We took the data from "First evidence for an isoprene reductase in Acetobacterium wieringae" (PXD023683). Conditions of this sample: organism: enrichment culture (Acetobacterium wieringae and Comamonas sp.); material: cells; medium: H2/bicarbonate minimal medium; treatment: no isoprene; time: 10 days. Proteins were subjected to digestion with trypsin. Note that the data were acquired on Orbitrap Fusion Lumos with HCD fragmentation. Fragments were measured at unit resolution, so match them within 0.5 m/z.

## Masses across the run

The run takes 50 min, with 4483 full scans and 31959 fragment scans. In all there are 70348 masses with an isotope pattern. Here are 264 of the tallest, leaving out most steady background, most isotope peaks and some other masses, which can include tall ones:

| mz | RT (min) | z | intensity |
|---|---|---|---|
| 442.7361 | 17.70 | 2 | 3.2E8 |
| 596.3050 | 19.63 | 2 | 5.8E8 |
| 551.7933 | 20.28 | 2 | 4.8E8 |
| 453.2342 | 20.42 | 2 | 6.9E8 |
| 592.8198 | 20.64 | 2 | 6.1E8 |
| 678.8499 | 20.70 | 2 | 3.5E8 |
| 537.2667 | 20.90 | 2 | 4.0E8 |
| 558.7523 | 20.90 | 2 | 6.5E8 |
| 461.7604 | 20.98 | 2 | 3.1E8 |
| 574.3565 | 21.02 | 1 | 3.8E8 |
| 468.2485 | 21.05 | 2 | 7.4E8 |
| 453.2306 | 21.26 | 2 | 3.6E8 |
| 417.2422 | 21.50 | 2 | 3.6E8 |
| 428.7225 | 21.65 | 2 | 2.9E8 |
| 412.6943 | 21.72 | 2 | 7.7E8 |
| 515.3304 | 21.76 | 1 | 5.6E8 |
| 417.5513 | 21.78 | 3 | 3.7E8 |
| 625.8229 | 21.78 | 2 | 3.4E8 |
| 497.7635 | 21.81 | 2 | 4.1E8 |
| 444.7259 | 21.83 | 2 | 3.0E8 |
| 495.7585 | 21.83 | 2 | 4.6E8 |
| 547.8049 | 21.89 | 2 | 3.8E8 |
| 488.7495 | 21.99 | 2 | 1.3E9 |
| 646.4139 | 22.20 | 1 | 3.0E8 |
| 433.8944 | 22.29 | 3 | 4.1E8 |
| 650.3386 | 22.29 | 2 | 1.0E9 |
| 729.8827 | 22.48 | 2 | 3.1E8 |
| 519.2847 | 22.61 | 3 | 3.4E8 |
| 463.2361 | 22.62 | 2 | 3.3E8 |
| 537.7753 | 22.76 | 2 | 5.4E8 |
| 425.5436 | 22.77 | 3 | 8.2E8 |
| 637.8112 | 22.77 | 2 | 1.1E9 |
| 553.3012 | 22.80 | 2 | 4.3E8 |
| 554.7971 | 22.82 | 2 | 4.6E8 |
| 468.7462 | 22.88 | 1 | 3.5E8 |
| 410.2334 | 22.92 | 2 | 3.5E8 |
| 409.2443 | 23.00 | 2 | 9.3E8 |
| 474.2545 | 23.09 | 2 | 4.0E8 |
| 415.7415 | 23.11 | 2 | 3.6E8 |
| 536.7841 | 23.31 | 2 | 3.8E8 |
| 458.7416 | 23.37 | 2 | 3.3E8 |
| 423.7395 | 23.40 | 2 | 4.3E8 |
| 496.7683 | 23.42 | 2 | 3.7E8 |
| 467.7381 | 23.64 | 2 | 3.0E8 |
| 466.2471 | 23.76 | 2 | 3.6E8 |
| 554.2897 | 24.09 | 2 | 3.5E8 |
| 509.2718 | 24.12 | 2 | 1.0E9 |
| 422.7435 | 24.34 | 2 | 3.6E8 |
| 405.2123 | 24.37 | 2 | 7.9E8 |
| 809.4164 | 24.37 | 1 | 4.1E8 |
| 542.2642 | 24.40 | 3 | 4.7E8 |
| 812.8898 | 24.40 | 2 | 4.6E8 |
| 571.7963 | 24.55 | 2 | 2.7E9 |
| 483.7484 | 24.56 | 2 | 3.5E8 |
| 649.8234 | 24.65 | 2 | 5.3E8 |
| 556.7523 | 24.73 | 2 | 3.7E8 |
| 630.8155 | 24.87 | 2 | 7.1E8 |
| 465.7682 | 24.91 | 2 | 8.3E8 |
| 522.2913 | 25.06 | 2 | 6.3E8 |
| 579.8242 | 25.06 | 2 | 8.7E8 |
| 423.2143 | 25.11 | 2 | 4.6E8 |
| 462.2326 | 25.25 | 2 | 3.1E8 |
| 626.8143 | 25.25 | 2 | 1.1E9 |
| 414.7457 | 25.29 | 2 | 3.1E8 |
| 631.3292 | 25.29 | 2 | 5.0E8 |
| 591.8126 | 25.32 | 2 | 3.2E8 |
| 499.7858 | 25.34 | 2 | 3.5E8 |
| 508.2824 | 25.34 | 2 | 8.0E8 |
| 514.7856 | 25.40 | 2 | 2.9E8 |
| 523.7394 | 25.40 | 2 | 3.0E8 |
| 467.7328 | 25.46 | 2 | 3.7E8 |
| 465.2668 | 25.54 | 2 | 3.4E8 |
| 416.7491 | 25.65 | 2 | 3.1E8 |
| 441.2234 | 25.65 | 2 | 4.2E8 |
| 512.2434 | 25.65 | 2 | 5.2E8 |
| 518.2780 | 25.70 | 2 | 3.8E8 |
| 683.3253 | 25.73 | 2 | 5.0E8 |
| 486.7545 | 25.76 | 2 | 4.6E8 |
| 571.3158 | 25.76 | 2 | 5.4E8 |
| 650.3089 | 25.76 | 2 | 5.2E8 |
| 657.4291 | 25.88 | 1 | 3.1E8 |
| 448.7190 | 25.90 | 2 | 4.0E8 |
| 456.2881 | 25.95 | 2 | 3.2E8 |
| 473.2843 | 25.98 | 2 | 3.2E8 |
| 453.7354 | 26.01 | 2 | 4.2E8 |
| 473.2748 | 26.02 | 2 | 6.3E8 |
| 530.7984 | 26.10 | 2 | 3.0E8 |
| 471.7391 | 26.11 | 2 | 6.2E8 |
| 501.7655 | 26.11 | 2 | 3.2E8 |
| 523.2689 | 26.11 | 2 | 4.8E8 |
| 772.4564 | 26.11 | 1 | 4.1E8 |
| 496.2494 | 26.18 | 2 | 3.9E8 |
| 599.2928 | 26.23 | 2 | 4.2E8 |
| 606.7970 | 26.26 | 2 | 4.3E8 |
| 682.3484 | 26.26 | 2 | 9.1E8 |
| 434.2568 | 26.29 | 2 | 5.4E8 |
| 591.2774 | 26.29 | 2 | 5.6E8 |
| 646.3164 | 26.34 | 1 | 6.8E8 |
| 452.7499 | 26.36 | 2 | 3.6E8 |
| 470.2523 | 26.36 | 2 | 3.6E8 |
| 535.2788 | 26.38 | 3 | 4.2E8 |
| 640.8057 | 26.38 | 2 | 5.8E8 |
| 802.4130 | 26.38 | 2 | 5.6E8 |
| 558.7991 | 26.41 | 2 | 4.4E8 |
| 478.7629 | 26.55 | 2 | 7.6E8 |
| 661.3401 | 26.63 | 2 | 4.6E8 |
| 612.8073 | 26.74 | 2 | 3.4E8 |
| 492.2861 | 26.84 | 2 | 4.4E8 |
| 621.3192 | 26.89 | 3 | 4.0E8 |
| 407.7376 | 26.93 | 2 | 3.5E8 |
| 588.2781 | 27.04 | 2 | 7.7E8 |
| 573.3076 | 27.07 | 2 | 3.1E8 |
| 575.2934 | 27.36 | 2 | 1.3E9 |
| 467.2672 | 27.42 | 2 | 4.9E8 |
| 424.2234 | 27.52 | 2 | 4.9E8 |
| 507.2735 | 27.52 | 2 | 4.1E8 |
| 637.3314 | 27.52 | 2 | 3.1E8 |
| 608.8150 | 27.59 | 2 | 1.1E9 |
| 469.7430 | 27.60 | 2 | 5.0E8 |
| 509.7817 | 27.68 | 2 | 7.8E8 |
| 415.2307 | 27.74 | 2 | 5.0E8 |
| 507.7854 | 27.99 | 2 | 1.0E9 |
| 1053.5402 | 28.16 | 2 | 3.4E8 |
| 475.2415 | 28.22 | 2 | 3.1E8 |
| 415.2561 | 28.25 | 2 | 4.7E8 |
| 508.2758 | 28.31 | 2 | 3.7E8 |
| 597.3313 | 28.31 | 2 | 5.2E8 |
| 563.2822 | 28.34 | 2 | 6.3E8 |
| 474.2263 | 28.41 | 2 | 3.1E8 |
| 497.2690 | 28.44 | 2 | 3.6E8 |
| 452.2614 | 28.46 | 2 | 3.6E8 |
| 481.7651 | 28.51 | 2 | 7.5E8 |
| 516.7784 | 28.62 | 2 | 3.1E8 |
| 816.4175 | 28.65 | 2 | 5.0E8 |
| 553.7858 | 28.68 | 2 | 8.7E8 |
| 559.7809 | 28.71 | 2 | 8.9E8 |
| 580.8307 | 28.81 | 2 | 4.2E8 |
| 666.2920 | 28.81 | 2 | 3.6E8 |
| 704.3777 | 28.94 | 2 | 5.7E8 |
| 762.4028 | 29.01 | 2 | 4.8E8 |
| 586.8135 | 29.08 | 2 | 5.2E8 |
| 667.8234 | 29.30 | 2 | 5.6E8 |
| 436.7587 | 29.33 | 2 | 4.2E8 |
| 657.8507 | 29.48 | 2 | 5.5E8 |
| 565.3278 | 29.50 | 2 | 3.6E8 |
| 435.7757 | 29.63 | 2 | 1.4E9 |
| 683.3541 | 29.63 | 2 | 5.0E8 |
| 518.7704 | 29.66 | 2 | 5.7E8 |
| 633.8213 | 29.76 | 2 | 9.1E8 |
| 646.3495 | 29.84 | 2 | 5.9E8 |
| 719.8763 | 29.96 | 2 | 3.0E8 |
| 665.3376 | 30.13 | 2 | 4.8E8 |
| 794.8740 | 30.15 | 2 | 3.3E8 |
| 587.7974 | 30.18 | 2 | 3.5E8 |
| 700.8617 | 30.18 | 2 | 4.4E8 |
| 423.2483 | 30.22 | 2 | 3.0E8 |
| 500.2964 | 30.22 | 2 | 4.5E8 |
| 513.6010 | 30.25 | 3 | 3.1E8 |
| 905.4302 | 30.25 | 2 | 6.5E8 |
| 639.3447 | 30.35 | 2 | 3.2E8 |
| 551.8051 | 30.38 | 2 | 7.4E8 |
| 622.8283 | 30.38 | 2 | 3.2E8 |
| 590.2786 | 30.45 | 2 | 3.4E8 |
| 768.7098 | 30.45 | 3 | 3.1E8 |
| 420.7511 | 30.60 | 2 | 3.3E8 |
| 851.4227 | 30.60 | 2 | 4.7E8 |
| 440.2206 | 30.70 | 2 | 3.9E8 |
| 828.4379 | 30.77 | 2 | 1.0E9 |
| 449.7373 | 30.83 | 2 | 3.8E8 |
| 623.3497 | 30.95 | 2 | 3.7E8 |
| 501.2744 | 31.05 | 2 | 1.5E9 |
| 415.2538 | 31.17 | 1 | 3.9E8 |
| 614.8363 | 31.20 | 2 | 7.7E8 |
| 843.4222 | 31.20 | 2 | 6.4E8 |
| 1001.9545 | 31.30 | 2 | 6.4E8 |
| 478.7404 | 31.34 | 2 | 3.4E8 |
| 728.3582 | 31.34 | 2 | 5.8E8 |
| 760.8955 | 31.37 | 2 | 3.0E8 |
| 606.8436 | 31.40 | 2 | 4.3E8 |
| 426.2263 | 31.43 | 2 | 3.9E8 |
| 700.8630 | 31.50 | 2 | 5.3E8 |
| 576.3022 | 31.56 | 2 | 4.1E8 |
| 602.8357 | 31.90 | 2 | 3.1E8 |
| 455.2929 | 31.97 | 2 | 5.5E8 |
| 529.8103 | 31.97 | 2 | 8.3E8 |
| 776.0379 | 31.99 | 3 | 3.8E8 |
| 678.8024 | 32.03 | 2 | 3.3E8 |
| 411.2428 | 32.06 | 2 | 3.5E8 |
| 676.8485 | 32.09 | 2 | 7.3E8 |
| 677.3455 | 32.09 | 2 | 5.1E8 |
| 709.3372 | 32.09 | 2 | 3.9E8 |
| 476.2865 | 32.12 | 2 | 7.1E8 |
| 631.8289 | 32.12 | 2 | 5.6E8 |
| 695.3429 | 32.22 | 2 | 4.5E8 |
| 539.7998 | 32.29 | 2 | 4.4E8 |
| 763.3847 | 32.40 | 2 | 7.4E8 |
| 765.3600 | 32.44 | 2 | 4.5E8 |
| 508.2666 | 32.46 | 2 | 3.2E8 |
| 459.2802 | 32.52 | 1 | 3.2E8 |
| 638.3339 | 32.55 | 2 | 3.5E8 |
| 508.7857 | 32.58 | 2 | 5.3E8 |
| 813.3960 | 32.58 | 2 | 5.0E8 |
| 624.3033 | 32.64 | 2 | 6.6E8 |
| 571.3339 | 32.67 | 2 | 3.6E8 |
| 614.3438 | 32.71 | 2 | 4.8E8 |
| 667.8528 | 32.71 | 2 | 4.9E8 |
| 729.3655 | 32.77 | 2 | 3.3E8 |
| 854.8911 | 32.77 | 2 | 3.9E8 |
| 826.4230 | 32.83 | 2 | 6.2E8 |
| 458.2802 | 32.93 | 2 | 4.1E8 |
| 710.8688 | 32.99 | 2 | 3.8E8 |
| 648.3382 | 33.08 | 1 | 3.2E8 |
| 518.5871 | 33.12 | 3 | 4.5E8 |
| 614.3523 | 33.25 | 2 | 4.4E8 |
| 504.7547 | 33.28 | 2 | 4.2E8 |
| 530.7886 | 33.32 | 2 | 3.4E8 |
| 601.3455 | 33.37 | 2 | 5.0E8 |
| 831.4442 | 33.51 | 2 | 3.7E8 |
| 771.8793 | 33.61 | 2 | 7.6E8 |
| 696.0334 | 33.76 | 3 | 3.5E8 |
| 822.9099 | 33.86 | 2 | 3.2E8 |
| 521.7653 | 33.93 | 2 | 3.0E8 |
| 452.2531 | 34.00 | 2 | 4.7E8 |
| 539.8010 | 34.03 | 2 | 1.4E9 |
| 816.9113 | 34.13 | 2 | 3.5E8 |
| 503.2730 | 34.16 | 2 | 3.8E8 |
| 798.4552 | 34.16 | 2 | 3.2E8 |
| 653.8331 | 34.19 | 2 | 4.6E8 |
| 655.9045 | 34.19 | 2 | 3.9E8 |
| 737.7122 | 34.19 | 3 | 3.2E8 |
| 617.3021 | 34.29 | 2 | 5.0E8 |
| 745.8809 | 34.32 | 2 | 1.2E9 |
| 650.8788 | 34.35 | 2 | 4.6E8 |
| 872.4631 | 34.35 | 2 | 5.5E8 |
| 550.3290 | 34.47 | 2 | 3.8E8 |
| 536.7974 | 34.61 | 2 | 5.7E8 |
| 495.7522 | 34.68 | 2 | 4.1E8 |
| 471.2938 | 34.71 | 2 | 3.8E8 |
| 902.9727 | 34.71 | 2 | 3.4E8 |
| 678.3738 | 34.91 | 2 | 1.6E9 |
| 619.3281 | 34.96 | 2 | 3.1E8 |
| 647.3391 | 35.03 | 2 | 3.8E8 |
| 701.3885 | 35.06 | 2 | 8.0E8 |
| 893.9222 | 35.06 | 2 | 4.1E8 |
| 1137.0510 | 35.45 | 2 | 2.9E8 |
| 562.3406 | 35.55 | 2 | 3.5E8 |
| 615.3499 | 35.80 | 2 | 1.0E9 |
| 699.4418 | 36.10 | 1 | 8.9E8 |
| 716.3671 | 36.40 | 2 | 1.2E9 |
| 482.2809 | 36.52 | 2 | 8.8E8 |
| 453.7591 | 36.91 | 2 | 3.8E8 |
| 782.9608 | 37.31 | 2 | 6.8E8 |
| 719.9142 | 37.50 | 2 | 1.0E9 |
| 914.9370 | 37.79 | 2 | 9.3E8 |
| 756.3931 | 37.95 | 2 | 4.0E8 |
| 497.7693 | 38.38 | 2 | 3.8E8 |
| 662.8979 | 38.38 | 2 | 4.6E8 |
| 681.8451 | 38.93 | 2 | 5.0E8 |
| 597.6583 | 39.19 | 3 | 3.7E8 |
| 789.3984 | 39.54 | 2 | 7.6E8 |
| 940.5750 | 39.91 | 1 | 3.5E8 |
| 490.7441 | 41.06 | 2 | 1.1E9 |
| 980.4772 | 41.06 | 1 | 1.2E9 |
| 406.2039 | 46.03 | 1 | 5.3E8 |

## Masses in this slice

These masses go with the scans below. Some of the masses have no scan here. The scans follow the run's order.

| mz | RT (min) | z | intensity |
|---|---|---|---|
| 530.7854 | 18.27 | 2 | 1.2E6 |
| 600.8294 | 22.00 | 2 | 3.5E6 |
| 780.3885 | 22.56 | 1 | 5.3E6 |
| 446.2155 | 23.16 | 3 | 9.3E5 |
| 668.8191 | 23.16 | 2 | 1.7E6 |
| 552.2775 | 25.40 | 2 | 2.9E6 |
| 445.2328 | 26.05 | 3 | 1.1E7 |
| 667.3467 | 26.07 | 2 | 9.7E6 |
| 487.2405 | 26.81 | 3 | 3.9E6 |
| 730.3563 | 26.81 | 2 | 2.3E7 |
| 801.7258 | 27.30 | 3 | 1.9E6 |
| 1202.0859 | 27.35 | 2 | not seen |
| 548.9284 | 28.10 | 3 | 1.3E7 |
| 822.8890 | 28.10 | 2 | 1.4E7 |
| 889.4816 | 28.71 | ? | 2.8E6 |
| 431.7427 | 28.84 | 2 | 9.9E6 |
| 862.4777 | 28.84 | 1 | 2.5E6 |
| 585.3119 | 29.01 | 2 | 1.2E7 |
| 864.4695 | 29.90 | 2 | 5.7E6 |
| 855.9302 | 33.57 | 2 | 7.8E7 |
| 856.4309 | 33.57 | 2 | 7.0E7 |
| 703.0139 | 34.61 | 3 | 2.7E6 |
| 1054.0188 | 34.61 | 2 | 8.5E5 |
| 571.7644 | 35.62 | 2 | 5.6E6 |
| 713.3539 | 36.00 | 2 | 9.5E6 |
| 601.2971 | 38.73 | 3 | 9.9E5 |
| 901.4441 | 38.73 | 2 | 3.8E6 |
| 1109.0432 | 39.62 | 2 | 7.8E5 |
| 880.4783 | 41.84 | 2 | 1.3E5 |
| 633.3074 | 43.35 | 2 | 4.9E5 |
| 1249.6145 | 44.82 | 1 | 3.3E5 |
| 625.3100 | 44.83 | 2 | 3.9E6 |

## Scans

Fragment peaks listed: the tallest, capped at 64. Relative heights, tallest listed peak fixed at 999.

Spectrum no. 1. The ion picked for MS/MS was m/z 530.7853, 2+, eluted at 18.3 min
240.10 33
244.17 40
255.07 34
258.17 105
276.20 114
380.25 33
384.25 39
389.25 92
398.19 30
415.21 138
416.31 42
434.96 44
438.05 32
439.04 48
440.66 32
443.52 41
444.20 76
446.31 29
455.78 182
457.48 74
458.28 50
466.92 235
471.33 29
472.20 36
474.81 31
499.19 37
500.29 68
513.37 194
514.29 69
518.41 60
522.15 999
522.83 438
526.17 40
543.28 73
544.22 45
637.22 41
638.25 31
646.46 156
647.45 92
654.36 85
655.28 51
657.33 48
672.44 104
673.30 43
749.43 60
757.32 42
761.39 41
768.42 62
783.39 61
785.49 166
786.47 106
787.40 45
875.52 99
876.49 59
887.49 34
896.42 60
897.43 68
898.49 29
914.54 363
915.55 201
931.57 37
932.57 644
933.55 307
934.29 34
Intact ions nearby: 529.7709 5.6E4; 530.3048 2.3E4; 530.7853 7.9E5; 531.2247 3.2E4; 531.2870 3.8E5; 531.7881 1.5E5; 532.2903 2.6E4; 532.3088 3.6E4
Ion assignments: y2-18 (258.17); y2 (276.20); y3 (389.25); b4-17 (398.19); b4 (415.21); b4 iso1 (416.31); y8^2 (466.92); y4-18 (500.29); y4 (518.41); precursor-18^2 (522.15); b5 (543.28); y5 (646.46); b6-18 (654.36); b6 (672.44); b6 iso1 (673.30); y6 (761.39); b7-17 (768.42); b7 (785.49); b7 iso1 (786.47); y7 (875.52); y7 iso1 (876.49); b8-18 (896.42); b8-17 (897.43); b8-17 iso1 (898.49); b8 (914.54); y8 (932.57); y8 iso1 (933.55)
Peptide candidates: {"KGNDKELEK": 0.99}

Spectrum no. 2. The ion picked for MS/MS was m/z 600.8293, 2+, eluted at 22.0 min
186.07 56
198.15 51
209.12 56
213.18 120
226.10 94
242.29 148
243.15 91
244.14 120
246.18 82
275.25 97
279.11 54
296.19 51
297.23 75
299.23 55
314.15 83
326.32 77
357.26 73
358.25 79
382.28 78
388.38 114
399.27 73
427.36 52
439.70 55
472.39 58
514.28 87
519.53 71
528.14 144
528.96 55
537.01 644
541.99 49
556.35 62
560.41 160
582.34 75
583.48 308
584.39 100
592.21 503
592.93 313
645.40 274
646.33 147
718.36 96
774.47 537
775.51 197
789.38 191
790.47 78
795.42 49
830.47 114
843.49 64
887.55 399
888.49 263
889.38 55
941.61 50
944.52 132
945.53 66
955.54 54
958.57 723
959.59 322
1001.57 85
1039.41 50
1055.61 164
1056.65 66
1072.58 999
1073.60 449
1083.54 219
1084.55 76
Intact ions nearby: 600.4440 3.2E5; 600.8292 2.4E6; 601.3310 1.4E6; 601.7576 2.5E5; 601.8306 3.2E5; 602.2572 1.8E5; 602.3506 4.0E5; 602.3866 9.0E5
Ion assignments: b2-17 (226.10); y2-17 (244.14); b3-18 (296.19); b3-17 (297.23); b3 (314.15); y3 (358.25); a4 (399.27); b4 (427.36); y4 (514.28); y9^2 (537.01); b5 (556.35); precursor-18^2 (592.21); y5 (645.40); y5 iso1 (646.33); y6 (774.47); y6 iso1 (775.51); b7 (843.49); y7 (887.55); y7 iso1 (888.49); y8-17 (941.61); y8 (958.57); y8 iso1 (959.59); y9-17 (1055.61); y9-17 iso1 (1056.65); y9 (1072.58); y9 iso1 (1073.60)
Peptide candidates: {"KNAIEMRPNK": 0.99}

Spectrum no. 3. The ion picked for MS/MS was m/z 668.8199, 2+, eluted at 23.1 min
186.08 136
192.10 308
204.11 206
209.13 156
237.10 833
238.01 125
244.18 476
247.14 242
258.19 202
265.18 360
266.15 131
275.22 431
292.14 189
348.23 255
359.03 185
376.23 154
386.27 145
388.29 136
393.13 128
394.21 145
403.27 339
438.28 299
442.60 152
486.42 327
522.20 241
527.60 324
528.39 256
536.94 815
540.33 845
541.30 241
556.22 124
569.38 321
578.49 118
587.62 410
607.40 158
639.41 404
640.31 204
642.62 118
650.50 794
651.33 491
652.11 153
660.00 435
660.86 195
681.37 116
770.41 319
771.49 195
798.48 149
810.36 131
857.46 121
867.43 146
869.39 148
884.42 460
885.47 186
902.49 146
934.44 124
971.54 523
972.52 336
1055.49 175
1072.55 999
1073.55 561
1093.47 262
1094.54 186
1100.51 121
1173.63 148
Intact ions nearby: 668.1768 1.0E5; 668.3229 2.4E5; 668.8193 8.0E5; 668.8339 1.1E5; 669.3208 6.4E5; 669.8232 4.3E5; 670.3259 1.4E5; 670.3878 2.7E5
Ion assignments: y2-18 (186.08); y2 (204.11); a2 (237.10); b2-18 (247.14); y3-17 (258.19); b2 (265.18); y3 (275.22); b3-18 (348.23); y4 (403.27); y9^2 (486.42); y10^2 (536.94); y5 (540.33); y5 iso1 (541.30); y11^2 (587.62); y6 (639.41); y6 iso1 (640.31); precursor-18^2 (660.00); b6-17 (681.37); y7 (770.41); y7 iso1 (771.49); y8-17 (867.43); y8 (884.42); y8 iso1 (885.47); b8 (934.44); y9 (971.54); y9 iso1 (972.52); y10-17 (1055.49); y10 (1072.55); y10 iso1 (1073.55); y11 (1173.63)
Peptide candidates: {"YTTSNMVHQAGK": 0.99}

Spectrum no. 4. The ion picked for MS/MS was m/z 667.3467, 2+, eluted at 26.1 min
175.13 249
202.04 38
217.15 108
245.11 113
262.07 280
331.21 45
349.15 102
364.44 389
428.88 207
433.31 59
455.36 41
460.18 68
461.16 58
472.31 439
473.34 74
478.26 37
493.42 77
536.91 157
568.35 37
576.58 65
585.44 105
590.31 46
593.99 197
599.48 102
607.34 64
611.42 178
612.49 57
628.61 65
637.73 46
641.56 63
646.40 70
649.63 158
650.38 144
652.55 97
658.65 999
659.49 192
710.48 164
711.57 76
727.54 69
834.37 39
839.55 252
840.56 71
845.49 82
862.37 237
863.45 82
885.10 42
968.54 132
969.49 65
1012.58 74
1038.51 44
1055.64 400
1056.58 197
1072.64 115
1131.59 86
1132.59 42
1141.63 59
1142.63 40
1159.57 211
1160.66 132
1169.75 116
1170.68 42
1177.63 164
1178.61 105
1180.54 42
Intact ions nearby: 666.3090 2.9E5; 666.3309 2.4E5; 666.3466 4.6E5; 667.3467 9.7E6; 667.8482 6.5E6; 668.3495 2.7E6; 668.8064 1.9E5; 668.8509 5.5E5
Ion assignments: y1 (175.13); b2-17 or y2-17 (245.11); b2 or y2 (262.07); b3-18 (331.21); b3 (349.15); y6^2 (364.44); y7^2 (428.88); y4-17 (455.36); b4-18 (460.18); y4 (472.31); y4 iso1 (473.34); b4 (478.26); y8^2 (493.42); y9^2 or b9^2 (536.91); b5-17 (590.31); y10^2 (593.99); b5 (607.34); y5-17 (611.42); y5-17 iso1 (612.49); precursor-18^2 (658.65); y6-17 (710.48); y6-17 iso1 (711.57); y6 (727.54); a7 (834.37); y7-17 (839.55); y7-17 iso1 (840.56); b7 (862.37); b7 iso1 (863.45); y8-17 (968.54); y8-17 iso1 (969.49); y9-17 or b9-17 (1055.64); y9 or b9 (1072.64); a10 (1131.59); b10-18 (1141.63); b10 (1159.57); b10 iso1 (1160.66)
Peptide candidates: {"FNSEEVRPISR": 0.99}

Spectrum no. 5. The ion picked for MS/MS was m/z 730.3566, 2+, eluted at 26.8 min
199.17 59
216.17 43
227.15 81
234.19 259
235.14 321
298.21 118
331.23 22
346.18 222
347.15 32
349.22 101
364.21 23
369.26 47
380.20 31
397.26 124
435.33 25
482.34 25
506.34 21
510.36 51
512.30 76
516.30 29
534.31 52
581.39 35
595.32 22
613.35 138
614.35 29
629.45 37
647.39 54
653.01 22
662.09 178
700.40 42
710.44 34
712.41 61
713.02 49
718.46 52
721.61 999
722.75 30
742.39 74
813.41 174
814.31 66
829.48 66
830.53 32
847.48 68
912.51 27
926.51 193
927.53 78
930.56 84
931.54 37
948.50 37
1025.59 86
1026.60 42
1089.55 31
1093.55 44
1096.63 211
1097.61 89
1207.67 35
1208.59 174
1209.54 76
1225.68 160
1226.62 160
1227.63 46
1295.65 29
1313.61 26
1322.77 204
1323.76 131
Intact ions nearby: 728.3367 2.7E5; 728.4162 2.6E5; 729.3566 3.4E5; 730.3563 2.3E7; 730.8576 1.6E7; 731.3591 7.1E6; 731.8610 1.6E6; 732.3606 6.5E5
Ion assignments: y2-18 (216.17); y2 (234.19); b2 (235.14); y3-18 (331.23); b3-18 (346.18); y3 (349.22); b3 (364.21); b4 (435.33); a5 (506.34); y4 (512.30); b5-18 (516.30); b5 (534.31); y5-18 (595.32); y5 (613.35); y5 iso1 (614.35); b6-18 (629.45); b6 (647.39); y12^2 (662.09); b7-18 (700.40); b7 (718.46); precursor-18^2 (721.61); y6 (742.39); y7 (813.41); y7 iso1 (814.31); b8-18 (829.48); b8-18 iso1 (830.53); b8 (847.48); y8 (926.51); y8 iso1 (927.53); b9-18 (930.56); b9-18 iso1 (931.54); b9 (948.50); y9 (1025.59); y9 iso1 (1026.60); b10-18 (1093.55); y10 (1096.63); y10 iso1 (1097.61); y11-18 (1207.67); b11-18 or y11-17 (1208.59); y11 (1225.68); b12-18 (1295.65); b12 (1313.61); y12 (1322.77); y12 iso1 (1323.76)
Peptide candidates: {"HPEAVIAETYDSK": 0.99}

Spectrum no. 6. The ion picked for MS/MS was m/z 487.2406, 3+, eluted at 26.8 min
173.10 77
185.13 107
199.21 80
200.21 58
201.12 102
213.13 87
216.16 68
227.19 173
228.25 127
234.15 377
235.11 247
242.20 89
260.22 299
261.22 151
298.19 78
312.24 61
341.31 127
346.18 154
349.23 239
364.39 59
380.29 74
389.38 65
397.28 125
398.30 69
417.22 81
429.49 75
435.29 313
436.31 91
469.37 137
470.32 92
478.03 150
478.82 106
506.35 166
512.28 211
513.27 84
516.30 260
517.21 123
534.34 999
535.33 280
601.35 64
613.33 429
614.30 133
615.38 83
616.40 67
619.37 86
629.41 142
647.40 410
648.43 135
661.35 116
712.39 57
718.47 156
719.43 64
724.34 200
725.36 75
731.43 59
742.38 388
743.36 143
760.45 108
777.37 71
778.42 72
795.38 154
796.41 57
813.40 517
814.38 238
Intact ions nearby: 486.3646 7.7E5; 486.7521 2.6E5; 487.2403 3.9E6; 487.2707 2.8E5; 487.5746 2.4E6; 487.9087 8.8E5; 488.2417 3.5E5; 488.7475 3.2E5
The same neutral mass as scan 5, at another charge and at about the same time. Recurring here: scan 5's b6, b7, y2, y3, y4, y5, y6 and y7.
Ion assignments: y2-18 (216.16); y2 (234.15); b3-18 (346.18); y3 (349.23); b4-18 (417.22); b4 (435.29); b4 iso1 (436.31); a5 (506.35); y4 (512.28); b5-18 (516.30); b5 (534.34); b5 iso1 (535.33); y5 (613.33); y5 iso1 (614.30); b6-18 (629.41); b6 (647.40); b6 iso1 (648.43); b7 (718.47); b7 iso1 (719.43); y6 (742.38); y6 iso1 (743.36); y7 (813.40); y7 iso1 (814.38)
Peptide candidates: {"HPEAVIAETYDSK": 0.99}

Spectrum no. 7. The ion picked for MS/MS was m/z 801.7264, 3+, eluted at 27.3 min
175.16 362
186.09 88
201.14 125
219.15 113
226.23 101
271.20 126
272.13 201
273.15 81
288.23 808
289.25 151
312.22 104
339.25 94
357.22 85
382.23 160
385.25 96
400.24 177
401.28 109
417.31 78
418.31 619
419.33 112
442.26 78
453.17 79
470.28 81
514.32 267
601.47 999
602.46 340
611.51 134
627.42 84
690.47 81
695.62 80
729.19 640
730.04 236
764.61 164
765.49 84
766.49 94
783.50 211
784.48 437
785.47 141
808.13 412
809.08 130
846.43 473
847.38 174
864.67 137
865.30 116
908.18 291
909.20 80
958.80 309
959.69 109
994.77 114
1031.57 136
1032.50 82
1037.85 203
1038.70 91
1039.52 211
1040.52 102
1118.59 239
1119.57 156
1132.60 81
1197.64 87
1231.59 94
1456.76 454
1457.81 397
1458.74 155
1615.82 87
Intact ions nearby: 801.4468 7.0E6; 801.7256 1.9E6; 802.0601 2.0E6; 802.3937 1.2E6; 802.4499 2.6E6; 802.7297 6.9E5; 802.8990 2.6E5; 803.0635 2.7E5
Ion assignments: b4-18 (312.22); y4-18 or b5-17 (400.24); b5 (417.31); y4 (418.31); y4 iso1 (419.33); b6-18 (470.28); y14^2 (729.19); y15^2 (764.61); y16^2 (808.13); y8 (846.43); y8 iso1 (847.38); y17^2 (864.67); y18^2 (908.18); y19^2 (958.80); y10 (1031.57); y10 iso1 (1032.50); y21^2 (1037.85); y11 (1118.59); y11 iso1 (1119.57); y12 (1231.59); y14 (1456.76); y14 iso1 (1457.81)
Peptide candidates: {"GSGQSATSISAPQLSGKPSEDPSSK": 0.99}

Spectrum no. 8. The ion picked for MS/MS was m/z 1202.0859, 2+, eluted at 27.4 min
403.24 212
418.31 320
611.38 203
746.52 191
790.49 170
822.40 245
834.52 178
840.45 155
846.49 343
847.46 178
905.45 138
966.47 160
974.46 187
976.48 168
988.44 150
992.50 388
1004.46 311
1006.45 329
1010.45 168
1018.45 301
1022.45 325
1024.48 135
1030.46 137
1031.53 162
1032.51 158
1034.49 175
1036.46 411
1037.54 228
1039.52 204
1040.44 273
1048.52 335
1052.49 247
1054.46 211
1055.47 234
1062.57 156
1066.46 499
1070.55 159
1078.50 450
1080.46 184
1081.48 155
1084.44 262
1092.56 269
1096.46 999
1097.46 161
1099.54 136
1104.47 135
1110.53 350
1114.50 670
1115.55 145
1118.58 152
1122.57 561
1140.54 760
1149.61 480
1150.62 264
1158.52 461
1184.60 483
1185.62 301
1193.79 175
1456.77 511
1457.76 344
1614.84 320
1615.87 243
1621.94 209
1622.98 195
The same neutral mass as scan 7, in a different charge state and at about the same time. The peaks in common include that scan's y4, y8, y10, y11 and y14.
Ion assignments: y4 (418.31); y8 (846.49); y8 iso1 (847.46); y9 (974.46); y10 (1031.53); y11 (1118.58); y14 (1456.77); y14 iso1 (1457.76); y16 (1614.84); y16 iso1 (1615.87)
Peptide candidates: {"GSGQSATSISAPQLSGKPSEDPSSK": 0.90}

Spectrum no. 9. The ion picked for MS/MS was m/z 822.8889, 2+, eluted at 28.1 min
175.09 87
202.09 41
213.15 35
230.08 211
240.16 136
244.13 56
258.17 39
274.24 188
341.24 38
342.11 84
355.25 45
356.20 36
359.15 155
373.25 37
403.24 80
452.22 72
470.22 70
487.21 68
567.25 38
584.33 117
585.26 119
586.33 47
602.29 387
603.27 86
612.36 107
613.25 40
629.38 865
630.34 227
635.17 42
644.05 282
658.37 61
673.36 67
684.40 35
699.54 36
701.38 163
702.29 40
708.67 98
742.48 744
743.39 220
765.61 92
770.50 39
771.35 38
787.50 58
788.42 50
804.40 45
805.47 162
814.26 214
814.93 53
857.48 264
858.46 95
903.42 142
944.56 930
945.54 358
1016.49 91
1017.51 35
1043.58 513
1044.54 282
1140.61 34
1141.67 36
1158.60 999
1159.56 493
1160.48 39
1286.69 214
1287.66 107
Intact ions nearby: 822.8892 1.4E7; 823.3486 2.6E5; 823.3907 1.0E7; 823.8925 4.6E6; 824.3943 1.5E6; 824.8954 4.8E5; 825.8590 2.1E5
Ion assignments: y1 (175.09); a2 (202.09); b2-17 (213.15); b2 (230.08); y2 (274.24); b3-18 (341.24); b3-17 (342.11); b3 (359.15); y3 (403.24); b8^2 (452.22); b4-17 (470.22); b4 (487.21); b5-18 (584.33); b5-17 (585.26); b5-17 iso1 (586.33); b5 (602.29); b5 iso1 (603.27); y5-17 (612.36); y5-17 iso1 (613.25); y5 (629.38); y5 iso1 (630.34); y11^2 (644.05); a6 (673.36); b6-17 (684.40); y12-18^2 (699.54); b6 (701.38); b6 iso1 (702.29); y12^2 (708.67); y6 (742.48); y6 iso1 (743.39); y13^2 (765.61); b7-18 (770.50); b7 (788.42); precursor-18^2 (814.26); y7 (857.48); y7 iso1 (858.46); b8 (903.42); y8 (944.56); y8 iso1 (945.54); b9 (1016.49); b9 iso1 (1017.51); y9 (1043.58); y9 iso1 (1044.54); y10-18 (1140.61); y10-17 (1141.67); y10 (1158.60); y10 iso1 (1159.56); y11 (1286.69); y11 iso1 (1287.66)
Peptide candidates: {"DNEKDVSDIPEEVR": 0.99}

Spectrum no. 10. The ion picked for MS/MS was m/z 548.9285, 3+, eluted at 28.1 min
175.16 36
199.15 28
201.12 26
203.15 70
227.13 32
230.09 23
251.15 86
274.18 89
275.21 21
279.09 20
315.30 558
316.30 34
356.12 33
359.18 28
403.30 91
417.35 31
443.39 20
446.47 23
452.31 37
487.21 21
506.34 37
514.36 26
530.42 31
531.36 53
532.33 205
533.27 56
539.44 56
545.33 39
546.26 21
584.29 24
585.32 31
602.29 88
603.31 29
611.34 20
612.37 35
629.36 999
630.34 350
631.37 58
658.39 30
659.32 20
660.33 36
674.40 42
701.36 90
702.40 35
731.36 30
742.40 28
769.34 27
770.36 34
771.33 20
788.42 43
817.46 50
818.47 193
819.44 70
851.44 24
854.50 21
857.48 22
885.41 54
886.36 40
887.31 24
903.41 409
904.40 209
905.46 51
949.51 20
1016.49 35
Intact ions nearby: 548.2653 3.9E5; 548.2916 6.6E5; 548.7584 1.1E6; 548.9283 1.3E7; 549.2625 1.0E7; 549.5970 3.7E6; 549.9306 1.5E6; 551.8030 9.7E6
Same neutral mass as scan 9, at another charge and at about the same time. The peaks in common include scan 9's b8^2, b9, y1, y2, y3, y5, y6 and y7.
Ion assignments: y1 (175.16); b2 (230.09); y2 (274.18); y5^2 (315.30); b3 (359.18); y3 (403.30); b8^2 (452.31); b4 (487.21); y4 (532.33); y4 iso1 (533.27); b5-18 (584.29); b5 (602.29); b5 iso1 (603.31); y5-18 (611.34); y5-17 (612.37); y5 (629.36); y5 iso1 (630.34); b6 (701.36); b6 iso1 (702.40); y6 (742.40); b7-18 (770.36); b7 (788.42); y7 (857.48); b8-18 (885.41); b8 (903.41); b8 iso1 (904.40); b9 (1016.49)
Peptide candidates: {"DNEKDVSDIPEEVR": 0.99}

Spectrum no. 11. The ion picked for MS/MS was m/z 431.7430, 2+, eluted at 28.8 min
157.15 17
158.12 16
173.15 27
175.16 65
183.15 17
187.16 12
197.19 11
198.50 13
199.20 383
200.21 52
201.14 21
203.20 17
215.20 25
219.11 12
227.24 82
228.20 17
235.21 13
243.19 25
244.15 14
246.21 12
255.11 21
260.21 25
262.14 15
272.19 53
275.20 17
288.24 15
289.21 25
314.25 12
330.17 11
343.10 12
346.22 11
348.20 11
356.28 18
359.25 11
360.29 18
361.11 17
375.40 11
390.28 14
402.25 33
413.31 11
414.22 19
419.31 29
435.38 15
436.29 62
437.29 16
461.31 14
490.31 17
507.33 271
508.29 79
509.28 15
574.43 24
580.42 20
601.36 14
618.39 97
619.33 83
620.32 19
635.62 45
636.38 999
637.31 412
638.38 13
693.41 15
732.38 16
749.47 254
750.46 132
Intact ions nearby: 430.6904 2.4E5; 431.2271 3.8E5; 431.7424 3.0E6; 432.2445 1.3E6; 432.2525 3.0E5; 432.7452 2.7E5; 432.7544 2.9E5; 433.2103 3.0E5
Ion assignments: y1 (175.16); a2 (199.20); b2 (227.24); y2-17 (272.19); y2 (289.21); y3-17 (419.31); y3 (436.29); y3 iso1 (437.29); y4 (507.33); y4 iso1 (508.29); b5 (574.43); y5-18 (618.39); y5 (636.38); y5 iso1 (637.31); y6 (749.47); y6 iso1 (750.46)
Peptide candidates: {"IIEAFNR": 0.99}

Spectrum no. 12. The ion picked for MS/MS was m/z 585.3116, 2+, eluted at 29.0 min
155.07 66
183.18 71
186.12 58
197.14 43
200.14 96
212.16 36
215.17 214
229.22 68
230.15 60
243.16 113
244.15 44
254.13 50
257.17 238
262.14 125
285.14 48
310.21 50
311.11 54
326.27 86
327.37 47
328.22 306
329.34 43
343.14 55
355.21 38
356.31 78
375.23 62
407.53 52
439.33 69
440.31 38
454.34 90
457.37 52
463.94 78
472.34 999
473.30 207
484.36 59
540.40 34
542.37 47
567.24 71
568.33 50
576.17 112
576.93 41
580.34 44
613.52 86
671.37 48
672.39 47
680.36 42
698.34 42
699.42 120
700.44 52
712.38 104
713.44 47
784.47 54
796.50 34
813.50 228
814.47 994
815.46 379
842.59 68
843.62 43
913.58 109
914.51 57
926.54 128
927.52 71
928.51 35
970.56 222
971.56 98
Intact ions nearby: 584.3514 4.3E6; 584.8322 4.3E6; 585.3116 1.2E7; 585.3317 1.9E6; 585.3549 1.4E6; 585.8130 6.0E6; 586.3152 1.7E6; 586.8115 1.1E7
Ion assignments: b3 (200.14); a4 (229.22); b4 (257.17); y2 (262.14); a5 (328.22); b5 (356.31); y3 (375.23); y4-18 (454.34); y8^2 (457.37); y4 (472.34); y4 iso1 (473.30); b7-18 (567.24); precursor-18^2 (576.17); b8-18 (680.36); b8 (698.34); y6 (699.42); y6 iso1 (700.44); y7-18 (796.50); y7 (814.47); y7 iso1 (815.46); y8 (913.58); y8 iso1 (914.51); y9 (970.56); y9 iso1 (971.56)
Peptide candidates: {"AGAGVN(deam)NIPLDK": 0.70, "AGAGVNN(deam)IPLDK": 0.25}
Localization is not certain.

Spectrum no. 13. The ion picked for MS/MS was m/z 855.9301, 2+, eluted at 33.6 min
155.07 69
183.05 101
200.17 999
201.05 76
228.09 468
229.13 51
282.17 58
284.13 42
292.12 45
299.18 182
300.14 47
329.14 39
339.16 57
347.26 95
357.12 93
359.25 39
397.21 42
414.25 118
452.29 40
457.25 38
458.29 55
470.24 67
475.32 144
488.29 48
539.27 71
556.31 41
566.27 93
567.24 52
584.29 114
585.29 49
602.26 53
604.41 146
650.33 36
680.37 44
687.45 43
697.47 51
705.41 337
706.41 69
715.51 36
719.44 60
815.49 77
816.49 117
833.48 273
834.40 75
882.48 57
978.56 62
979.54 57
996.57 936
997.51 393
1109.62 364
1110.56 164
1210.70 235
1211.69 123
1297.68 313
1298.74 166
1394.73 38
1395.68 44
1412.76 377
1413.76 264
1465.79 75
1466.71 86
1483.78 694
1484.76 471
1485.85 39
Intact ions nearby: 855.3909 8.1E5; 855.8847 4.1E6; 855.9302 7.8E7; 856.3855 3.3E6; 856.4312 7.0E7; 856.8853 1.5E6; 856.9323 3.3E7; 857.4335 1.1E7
Ion assignments: a2 (200.17); b2 (228.09); b3-17 (282.17); b3 (299.18); y3 (347.26); b4-17 (397.21); b4 (414.25); y4-18 (457.25); y4-17 (458.29); y4 (475.32); b6-18 (584.29); b6 (602.26); y5 (604.41); b7-18 (697.47); y6 (705.41); y6 iso1 (706.41); b7 (715.51); y7-18 (815.49); y7-17 (816.49); y7 (833.48); y7 iso1 (834.40); y8 (996.57); y8 iso1 (997.51); y9 (1109.62); y9 iso1 (1110.56); y10 (1210.70); y10 iso1 (1211.69); y11 (1297.68); y11 iso1 (1298.74); y12-18 (1394.73); y12-17 (1395.68); y12 (1412.76); y12 iso1 (1413.76); y13-18 (1465.79); y13-17 (1466.71); y13 (1483.78); y13 iso1 (1484.76)
Peptide candidates: {"NIADSTIYQTEQSLK": 0.99}

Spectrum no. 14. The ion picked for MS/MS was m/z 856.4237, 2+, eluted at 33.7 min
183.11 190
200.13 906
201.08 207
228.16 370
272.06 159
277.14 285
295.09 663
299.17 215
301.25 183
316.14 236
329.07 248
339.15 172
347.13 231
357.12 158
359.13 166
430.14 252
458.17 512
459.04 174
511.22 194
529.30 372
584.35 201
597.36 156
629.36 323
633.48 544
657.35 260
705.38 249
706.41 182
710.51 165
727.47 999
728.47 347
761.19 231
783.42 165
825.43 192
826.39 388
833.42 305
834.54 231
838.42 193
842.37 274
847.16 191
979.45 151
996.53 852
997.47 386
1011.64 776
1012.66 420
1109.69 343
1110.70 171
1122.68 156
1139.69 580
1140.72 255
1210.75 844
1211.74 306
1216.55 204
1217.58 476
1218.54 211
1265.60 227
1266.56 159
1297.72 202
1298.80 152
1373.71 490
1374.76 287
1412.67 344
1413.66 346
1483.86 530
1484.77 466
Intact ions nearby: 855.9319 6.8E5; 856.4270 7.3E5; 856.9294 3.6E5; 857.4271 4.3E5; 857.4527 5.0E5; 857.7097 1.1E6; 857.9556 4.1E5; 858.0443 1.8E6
Relative to scan 13, the neutral mass is about 0.99 Da heavier. Recurring here: that scan's b2, b3, y3 and y6.
Ion assignments: a2 (200.13); b2 (228.16); b3 (299.17); y3 (347.13); b6-18 (584.35); y10-18^2 (597.36); y6 (705.38); y8-18 or a9 (979.45); y8 (997.47); y12 (1413.66); y13 (1484.77)
Peptide candidates: {"NIADSTIYQ(deam)TEQSLK": 0.60, "NIADSTIYQTEQ(deam)SLK": 0.35}
Localization is not certain.

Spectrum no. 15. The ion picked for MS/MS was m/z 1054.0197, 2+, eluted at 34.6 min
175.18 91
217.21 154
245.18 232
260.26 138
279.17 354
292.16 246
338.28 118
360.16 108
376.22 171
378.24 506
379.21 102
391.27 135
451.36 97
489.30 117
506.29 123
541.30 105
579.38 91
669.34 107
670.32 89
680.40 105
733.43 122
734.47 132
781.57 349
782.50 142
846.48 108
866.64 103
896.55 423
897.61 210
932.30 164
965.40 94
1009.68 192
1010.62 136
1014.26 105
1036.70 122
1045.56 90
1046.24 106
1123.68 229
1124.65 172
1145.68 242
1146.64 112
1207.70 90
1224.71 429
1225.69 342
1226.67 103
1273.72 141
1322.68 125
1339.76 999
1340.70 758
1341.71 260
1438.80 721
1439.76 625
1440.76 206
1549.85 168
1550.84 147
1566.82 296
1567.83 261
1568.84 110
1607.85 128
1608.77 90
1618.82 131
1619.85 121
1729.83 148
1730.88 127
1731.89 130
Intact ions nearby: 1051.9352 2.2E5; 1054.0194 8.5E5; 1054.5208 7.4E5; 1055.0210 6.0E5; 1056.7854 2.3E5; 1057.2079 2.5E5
Ion assignments: a2 (217.21); b2 (245.18); y2 (260.26); b3 (376.22); b4 (489.30); y6 (733.43); y7 (846.48); y15^2 (866.64); y16^2 (932.30); y10 (1145.68); y10 iso1 (1146.64); y11 (1273.72); y14 (1618.82); y14 iso1 (1619.85)
Peptide candidates: {"MLMIDTEKGEIINDEDLK": 0.90}

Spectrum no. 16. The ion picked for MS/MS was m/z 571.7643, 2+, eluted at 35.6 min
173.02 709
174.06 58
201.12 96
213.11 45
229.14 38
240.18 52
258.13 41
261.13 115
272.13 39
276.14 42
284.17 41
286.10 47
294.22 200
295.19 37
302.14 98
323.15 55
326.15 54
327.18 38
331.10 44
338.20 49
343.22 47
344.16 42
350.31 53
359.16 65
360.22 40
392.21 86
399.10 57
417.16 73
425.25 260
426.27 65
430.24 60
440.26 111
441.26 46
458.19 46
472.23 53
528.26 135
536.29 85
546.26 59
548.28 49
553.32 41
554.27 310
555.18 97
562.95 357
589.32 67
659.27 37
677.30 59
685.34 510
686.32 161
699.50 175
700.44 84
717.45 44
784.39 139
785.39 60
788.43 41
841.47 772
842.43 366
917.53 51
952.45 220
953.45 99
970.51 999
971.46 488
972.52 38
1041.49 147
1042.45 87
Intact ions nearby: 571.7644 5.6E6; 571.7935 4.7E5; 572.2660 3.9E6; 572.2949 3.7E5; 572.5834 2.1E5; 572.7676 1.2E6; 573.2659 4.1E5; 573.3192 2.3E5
Ion assignments: b2 (173.02); y2-18 (276.14); b3-18 (284.17); y2 (294.22); b3 (302.14); a4 (331.10); y5^2 (343.22); b4 (359.16); y3 (425.25); y3 iso1 (426.27); a5 (430.24); b5-18 (440.26); b5-18 iso1 (441.26); b5 (458.19); y4-18 (536.29); y4 (554.27); y4 iso1 (555.18); precursor-18^2 (562.95); b6 (589.32); y5 (685.34); y5 iso1 (686.32); y6 (784.39); y6 iso1 (785.39); y7 (841.47); y7 iso1 (842.43); y8-18 (952.45); y8 (970.51); y8 iso1 (971.46); y9 (1041.49); y9 iso1 (1042.45)
Peptide candidates: {"TAEGVMEMFK": 0.99}

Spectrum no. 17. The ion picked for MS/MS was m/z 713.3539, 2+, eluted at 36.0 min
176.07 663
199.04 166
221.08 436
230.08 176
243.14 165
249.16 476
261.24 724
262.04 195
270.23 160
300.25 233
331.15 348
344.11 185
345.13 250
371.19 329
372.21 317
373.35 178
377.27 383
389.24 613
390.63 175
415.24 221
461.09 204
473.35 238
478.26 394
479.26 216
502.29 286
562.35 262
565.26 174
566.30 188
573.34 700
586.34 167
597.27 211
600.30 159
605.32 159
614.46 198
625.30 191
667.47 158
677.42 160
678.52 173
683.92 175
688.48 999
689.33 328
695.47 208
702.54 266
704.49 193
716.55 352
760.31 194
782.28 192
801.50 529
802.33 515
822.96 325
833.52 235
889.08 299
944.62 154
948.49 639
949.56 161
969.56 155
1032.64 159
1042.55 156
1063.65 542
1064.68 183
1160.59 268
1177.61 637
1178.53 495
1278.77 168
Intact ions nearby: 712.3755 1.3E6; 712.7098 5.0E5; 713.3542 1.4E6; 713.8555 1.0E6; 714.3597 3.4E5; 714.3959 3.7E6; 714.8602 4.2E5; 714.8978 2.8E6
Ion assignments: a2 (221.08); y2-18 (243.14); b2 (249.16); y2 (261.24); b3-18 (345.13); y3-18 (371.19); y3 (389.24); b4 (478.26); y4 (502.29); y5 (573.34); a5 (597.27); b5 (625.30); y6 (688.48); y6 iso1 (689.33); precursor-18^2 (704.49); y7 (801.50); y8 (948.49); y8 iso1 (949.56); y9 (1063.65); y9 iso1 (1064.68); y10-17 (1160.59); y10 (1177.61); y10 iso1 (1178.53); y11 (1278.77)
Peptide candidates: {"FTNDFIDAIQNK": 0.99}

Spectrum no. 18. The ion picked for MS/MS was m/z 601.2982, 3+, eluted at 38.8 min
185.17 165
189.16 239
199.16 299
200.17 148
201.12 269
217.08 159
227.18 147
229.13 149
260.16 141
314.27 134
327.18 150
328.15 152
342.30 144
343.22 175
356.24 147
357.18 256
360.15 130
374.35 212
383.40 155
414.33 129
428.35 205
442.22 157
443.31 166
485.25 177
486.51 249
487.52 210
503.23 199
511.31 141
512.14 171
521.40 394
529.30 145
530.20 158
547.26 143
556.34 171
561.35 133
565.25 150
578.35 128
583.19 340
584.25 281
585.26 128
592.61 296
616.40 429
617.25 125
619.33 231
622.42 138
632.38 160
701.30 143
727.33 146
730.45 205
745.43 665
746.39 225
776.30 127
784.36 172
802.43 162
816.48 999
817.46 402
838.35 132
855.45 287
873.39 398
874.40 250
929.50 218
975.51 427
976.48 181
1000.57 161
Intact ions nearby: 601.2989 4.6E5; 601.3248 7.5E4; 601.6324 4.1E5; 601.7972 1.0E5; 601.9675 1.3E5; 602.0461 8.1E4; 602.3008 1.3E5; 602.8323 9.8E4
Ion assignments: a2 (189.16); b2 (217.08); y2 (260.16); b3-18 (327.18); b3-17 (328.15); y3-18 (356.24); y3 (374.35); b9-18^2 (428.35); y4 (503.23); b11^2 or b5-18 (529.30); b5-17 (530.20); b5 (547.26); y5 (616.40); y5 iso1 (617.25); b7 (701.30); y6 (745.43); y6 iso1 (746.39); b8-18 or y15-18^2 (784.36); b8 (802.43); y7 (816.48); y7 iso1 (817.46); b9 (873.39); b9 iso1 (874.40); y8 (929.50); y9 (1000.57)
Peptide candidates: {"DTQSDPGTALAELENLK": 0.99}

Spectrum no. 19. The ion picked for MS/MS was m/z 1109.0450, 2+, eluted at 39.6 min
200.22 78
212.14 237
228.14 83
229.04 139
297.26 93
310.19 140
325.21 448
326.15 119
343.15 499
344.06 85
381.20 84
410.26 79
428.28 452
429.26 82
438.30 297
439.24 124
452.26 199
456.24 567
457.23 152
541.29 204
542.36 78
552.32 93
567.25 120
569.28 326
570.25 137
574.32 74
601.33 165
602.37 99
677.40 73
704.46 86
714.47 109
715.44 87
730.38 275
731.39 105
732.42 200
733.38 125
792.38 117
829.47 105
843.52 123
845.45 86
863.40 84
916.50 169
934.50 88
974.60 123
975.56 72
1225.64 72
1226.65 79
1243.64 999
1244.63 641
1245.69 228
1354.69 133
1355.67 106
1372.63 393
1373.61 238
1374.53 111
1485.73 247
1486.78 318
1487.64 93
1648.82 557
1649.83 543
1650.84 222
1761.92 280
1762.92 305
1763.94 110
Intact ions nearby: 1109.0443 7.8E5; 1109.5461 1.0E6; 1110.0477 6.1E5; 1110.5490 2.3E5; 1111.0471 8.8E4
Ion assignments: b2-17 (212.14); b2 (229.04); y2 (310.19); b3-18 (325.21); b3 (343.15); y3 (381.20); a4 (428.28); b4-18 (438.30); y4 (452.26); b4 (456.24); b4 iso1 (457.23); a5 (541.29); b5-17 (552.32); y5 (567.25); b5 (569.28); b5 iso1 (570.25); a6 (704.46); b6-18 (714.47); y6 (730.38); y6 iso1 (731.39); b6 (732.42); y7 (829.47); b7 (845.45); y8 (916.50); b8 (974.60); b8 iso1 (975.56); y11-18 (1225.64); y11-17 (1226.65); y11 (1243.64); y11 iso1 (1244.63); y12-18 (1354.69); y12 (1372.63); y12 iso1 (1373.61); y13 (1485.73); y14 (1648.82); y14 iso1 (1649.83); b14 (1650.84); y15 (1761.92); y15 iso1 (1762.92)
Peptide candidates: {"MPNIIYLEPTESVYDAAYK": 0.99}

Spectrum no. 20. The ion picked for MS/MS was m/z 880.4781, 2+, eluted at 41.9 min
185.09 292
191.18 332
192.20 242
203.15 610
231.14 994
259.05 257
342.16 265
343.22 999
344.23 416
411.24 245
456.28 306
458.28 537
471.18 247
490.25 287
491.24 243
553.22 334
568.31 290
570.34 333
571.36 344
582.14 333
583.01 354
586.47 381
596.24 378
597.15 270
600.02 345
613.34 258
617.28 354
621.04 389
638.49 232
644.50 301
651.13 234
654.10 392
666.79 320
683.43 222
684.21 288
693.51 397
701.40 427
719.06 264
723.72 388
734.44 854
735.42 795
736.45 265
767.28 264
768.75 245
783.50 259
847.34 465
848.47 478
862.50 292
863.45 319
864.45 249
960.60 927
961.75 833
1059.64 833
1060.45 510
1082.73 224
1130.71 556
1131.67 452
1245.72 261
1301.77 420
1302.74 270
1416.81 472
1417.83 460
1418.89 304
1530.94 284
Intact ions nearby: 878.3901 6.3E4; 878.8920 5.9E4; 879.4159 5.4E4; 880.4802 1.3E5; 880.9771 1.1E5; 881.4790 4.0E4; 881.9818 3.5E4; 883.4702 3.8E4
Ion assignments: a2 (203.15); b2 (231.14); y3 (343.22); y4 (458.28); y5 (571.36); b6-17 (613.34); b7-18 (683.43); b7-17 (684.21); b7 (701.40); y6 (734.44); y8 (960.60); y9 (1059.64); y9 iso1 (1060.45); y10 (1130.71); y10 iso1 (1131.67); y12 (1301.77); b12 (1302.74); y13 (1416.81)
Peptide candidates: {"TELDGNAVLIYLDPVK": 0.99}

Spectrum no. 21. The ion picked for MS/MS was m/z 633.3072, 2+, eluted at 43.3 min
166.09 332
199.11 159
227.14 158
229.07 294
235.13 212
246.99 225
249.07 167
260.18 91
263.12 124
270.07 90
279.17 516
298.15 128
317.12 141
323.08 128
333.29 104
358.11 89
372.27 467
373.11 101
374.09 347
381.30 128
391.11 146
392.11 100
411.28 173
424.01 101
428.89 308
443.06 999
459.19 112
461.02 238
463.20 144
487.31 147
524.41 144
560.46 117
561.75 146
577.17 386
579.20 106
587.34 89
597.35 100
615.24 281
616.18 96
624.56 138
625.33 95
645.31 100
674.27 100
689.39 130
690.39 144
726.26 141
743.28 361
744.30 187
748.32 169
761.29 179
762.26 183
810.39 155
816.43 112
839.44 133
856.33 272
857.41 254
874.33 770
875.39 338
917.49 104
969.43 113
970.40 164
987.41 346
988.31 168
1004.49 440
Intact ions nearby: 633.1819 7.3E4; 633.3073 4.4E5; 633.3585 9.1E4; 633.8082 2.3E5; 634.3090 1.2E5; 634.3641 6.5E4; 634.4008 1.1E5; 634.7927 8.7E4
Ion assignments: y1 (166.09); y2 (279.17); b4 (463.20); y4-18 (487.31); b5 (577.17); precursor-18^2 (624.56); b6 (674.27); y6 (689.39); b7-18 (743.28); b7-18 iso1 (744.30); b7 (761.29); b8-18 (856.33); b8 (874.33); b8 iso1 (875.39); b9-18 (969.43); b9-17 (970.40); b9 (987.41); b9 iso1 (988.31)
Peptide candidates: {"ADM(ox)ENPSLLLF": 0.99}

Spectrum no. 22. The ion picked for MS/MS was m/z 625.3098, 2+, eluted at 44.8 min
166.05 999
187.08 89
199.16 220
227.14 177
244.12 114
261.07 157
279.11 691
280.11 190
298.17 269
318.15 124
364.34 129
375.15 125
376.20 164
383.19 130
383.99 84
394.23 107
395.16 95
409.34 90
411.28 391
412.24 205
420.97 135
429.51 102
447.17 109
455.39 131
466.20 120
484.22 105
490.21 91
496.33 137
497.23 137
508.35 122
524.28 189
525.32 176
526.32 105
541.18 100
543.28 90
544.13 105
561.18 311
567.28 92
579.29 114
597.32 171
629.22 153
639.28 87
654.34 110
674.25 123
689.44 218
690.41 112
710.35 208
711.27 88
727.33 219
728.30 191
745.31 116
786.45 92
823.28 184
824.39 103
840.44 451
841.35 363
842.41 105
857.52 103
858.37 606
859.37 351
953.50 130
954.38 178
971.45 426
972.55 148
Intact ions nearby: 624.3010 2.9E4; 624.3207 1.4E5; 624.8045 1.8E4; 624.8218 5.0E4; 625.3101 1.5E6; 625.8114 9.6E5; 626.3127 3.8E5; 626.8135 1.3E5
Relative to scan 21, the neutral mass is about 15.99 Da lighter. Shared peaks include that scan's y1, y2 and y6. Moved by the same mass: scan 21's b4 to 447.17, b5 to 561.18, b7 to 745.31, b8 to 858.37, b9 to 971.45.
Ion assignments: y1 (166.05); b2 (187.08); y2 (279.11); b3 (318.15); b4 (447.17); b5-17 (544.13); b5 (561.18); y6 (689.44); y6 iso1 (690.41); b7-18 (727.33); b7 (745.31); y7-17 (786.45); b8-18 (840.44); b8 (858.37); b8 iso1 (859.37); b9-18 (953.50); b9-17 (954.38); b9 (971.45); b9 iso1 (972.55)
Peptide candidates: {"ADMENPSLLLF": 0.99}

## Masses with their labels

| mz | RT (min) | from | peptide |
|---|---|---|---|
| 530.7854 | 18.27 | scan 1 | KGNDKELEK |
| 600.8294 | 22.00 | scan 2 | KNAIEMRPNK |
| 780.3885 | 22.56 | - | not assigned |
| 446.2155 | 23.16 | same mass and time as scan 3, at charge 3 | YTTSNMVHQAGK |
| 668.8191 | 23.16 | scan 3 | YTTSNMVHQAGK |
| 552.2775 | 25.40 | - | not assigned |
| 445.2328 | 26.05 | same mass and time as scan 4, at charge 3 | FNSEEVRPISR |
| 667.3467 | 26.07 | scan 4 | FNSEEVRPISR |
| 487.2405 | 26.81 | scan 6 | HPEAVIAETYDSK |
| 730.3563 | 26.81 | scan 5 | HPEAVIAETYDSK |
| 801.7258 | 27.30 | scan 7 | GSGQSATSISAPQLSGKPSEDPSSK |
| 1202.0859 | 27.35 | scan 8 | GSGQSATSISAPQLSGKPSEDPSSK |
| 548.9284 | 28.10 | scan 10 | DNEKDVSDIPEEVR |
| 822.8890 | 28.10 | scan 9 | DNEKDVSDIPEEVR |
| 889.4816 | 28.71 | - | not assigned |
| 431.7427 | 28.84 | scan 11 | IIEAFNR |
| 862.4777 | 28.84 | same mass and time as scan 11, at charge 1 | IIEAFNR |
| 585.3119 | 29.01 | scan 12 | AGAGVN(deam)NIPLDK (site uncertain) |
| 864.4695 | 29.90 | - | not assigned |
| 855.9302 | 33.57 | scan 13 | NIADSTIYQTEQSLK |
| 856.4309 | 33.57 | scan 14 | NIADSTIYQ(deam)TEQSLK (site uncertain) |
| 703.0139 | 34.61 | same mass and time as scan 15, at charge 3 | MLMIDTEKGEIINDEDLK |
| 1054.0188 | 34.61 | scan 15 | MLMIDTEKGEIINDEDLK |
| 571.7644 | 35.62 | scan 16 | TAEGVMEMFK |
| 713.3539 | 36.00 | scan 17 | FTNDFIDAIQNK |
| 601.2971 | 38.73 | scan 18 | DTQSDPGTALAELENLK |
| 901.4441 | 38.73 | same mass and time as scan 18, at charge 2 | DTQSDPGTALAELENLK |
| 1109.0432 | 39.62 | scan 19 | MPNIIYLEPTESVYDAAYK |
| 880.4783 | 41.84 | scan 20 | TELDGNAVLIYLDPVK |
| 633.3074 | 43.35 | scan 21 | ADM(ox)ENPSLLLF |
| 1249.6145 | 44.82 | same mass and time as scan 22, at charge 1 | ADMENPSLLLF |
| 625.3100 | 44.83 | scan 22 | ADMENPSLLLF |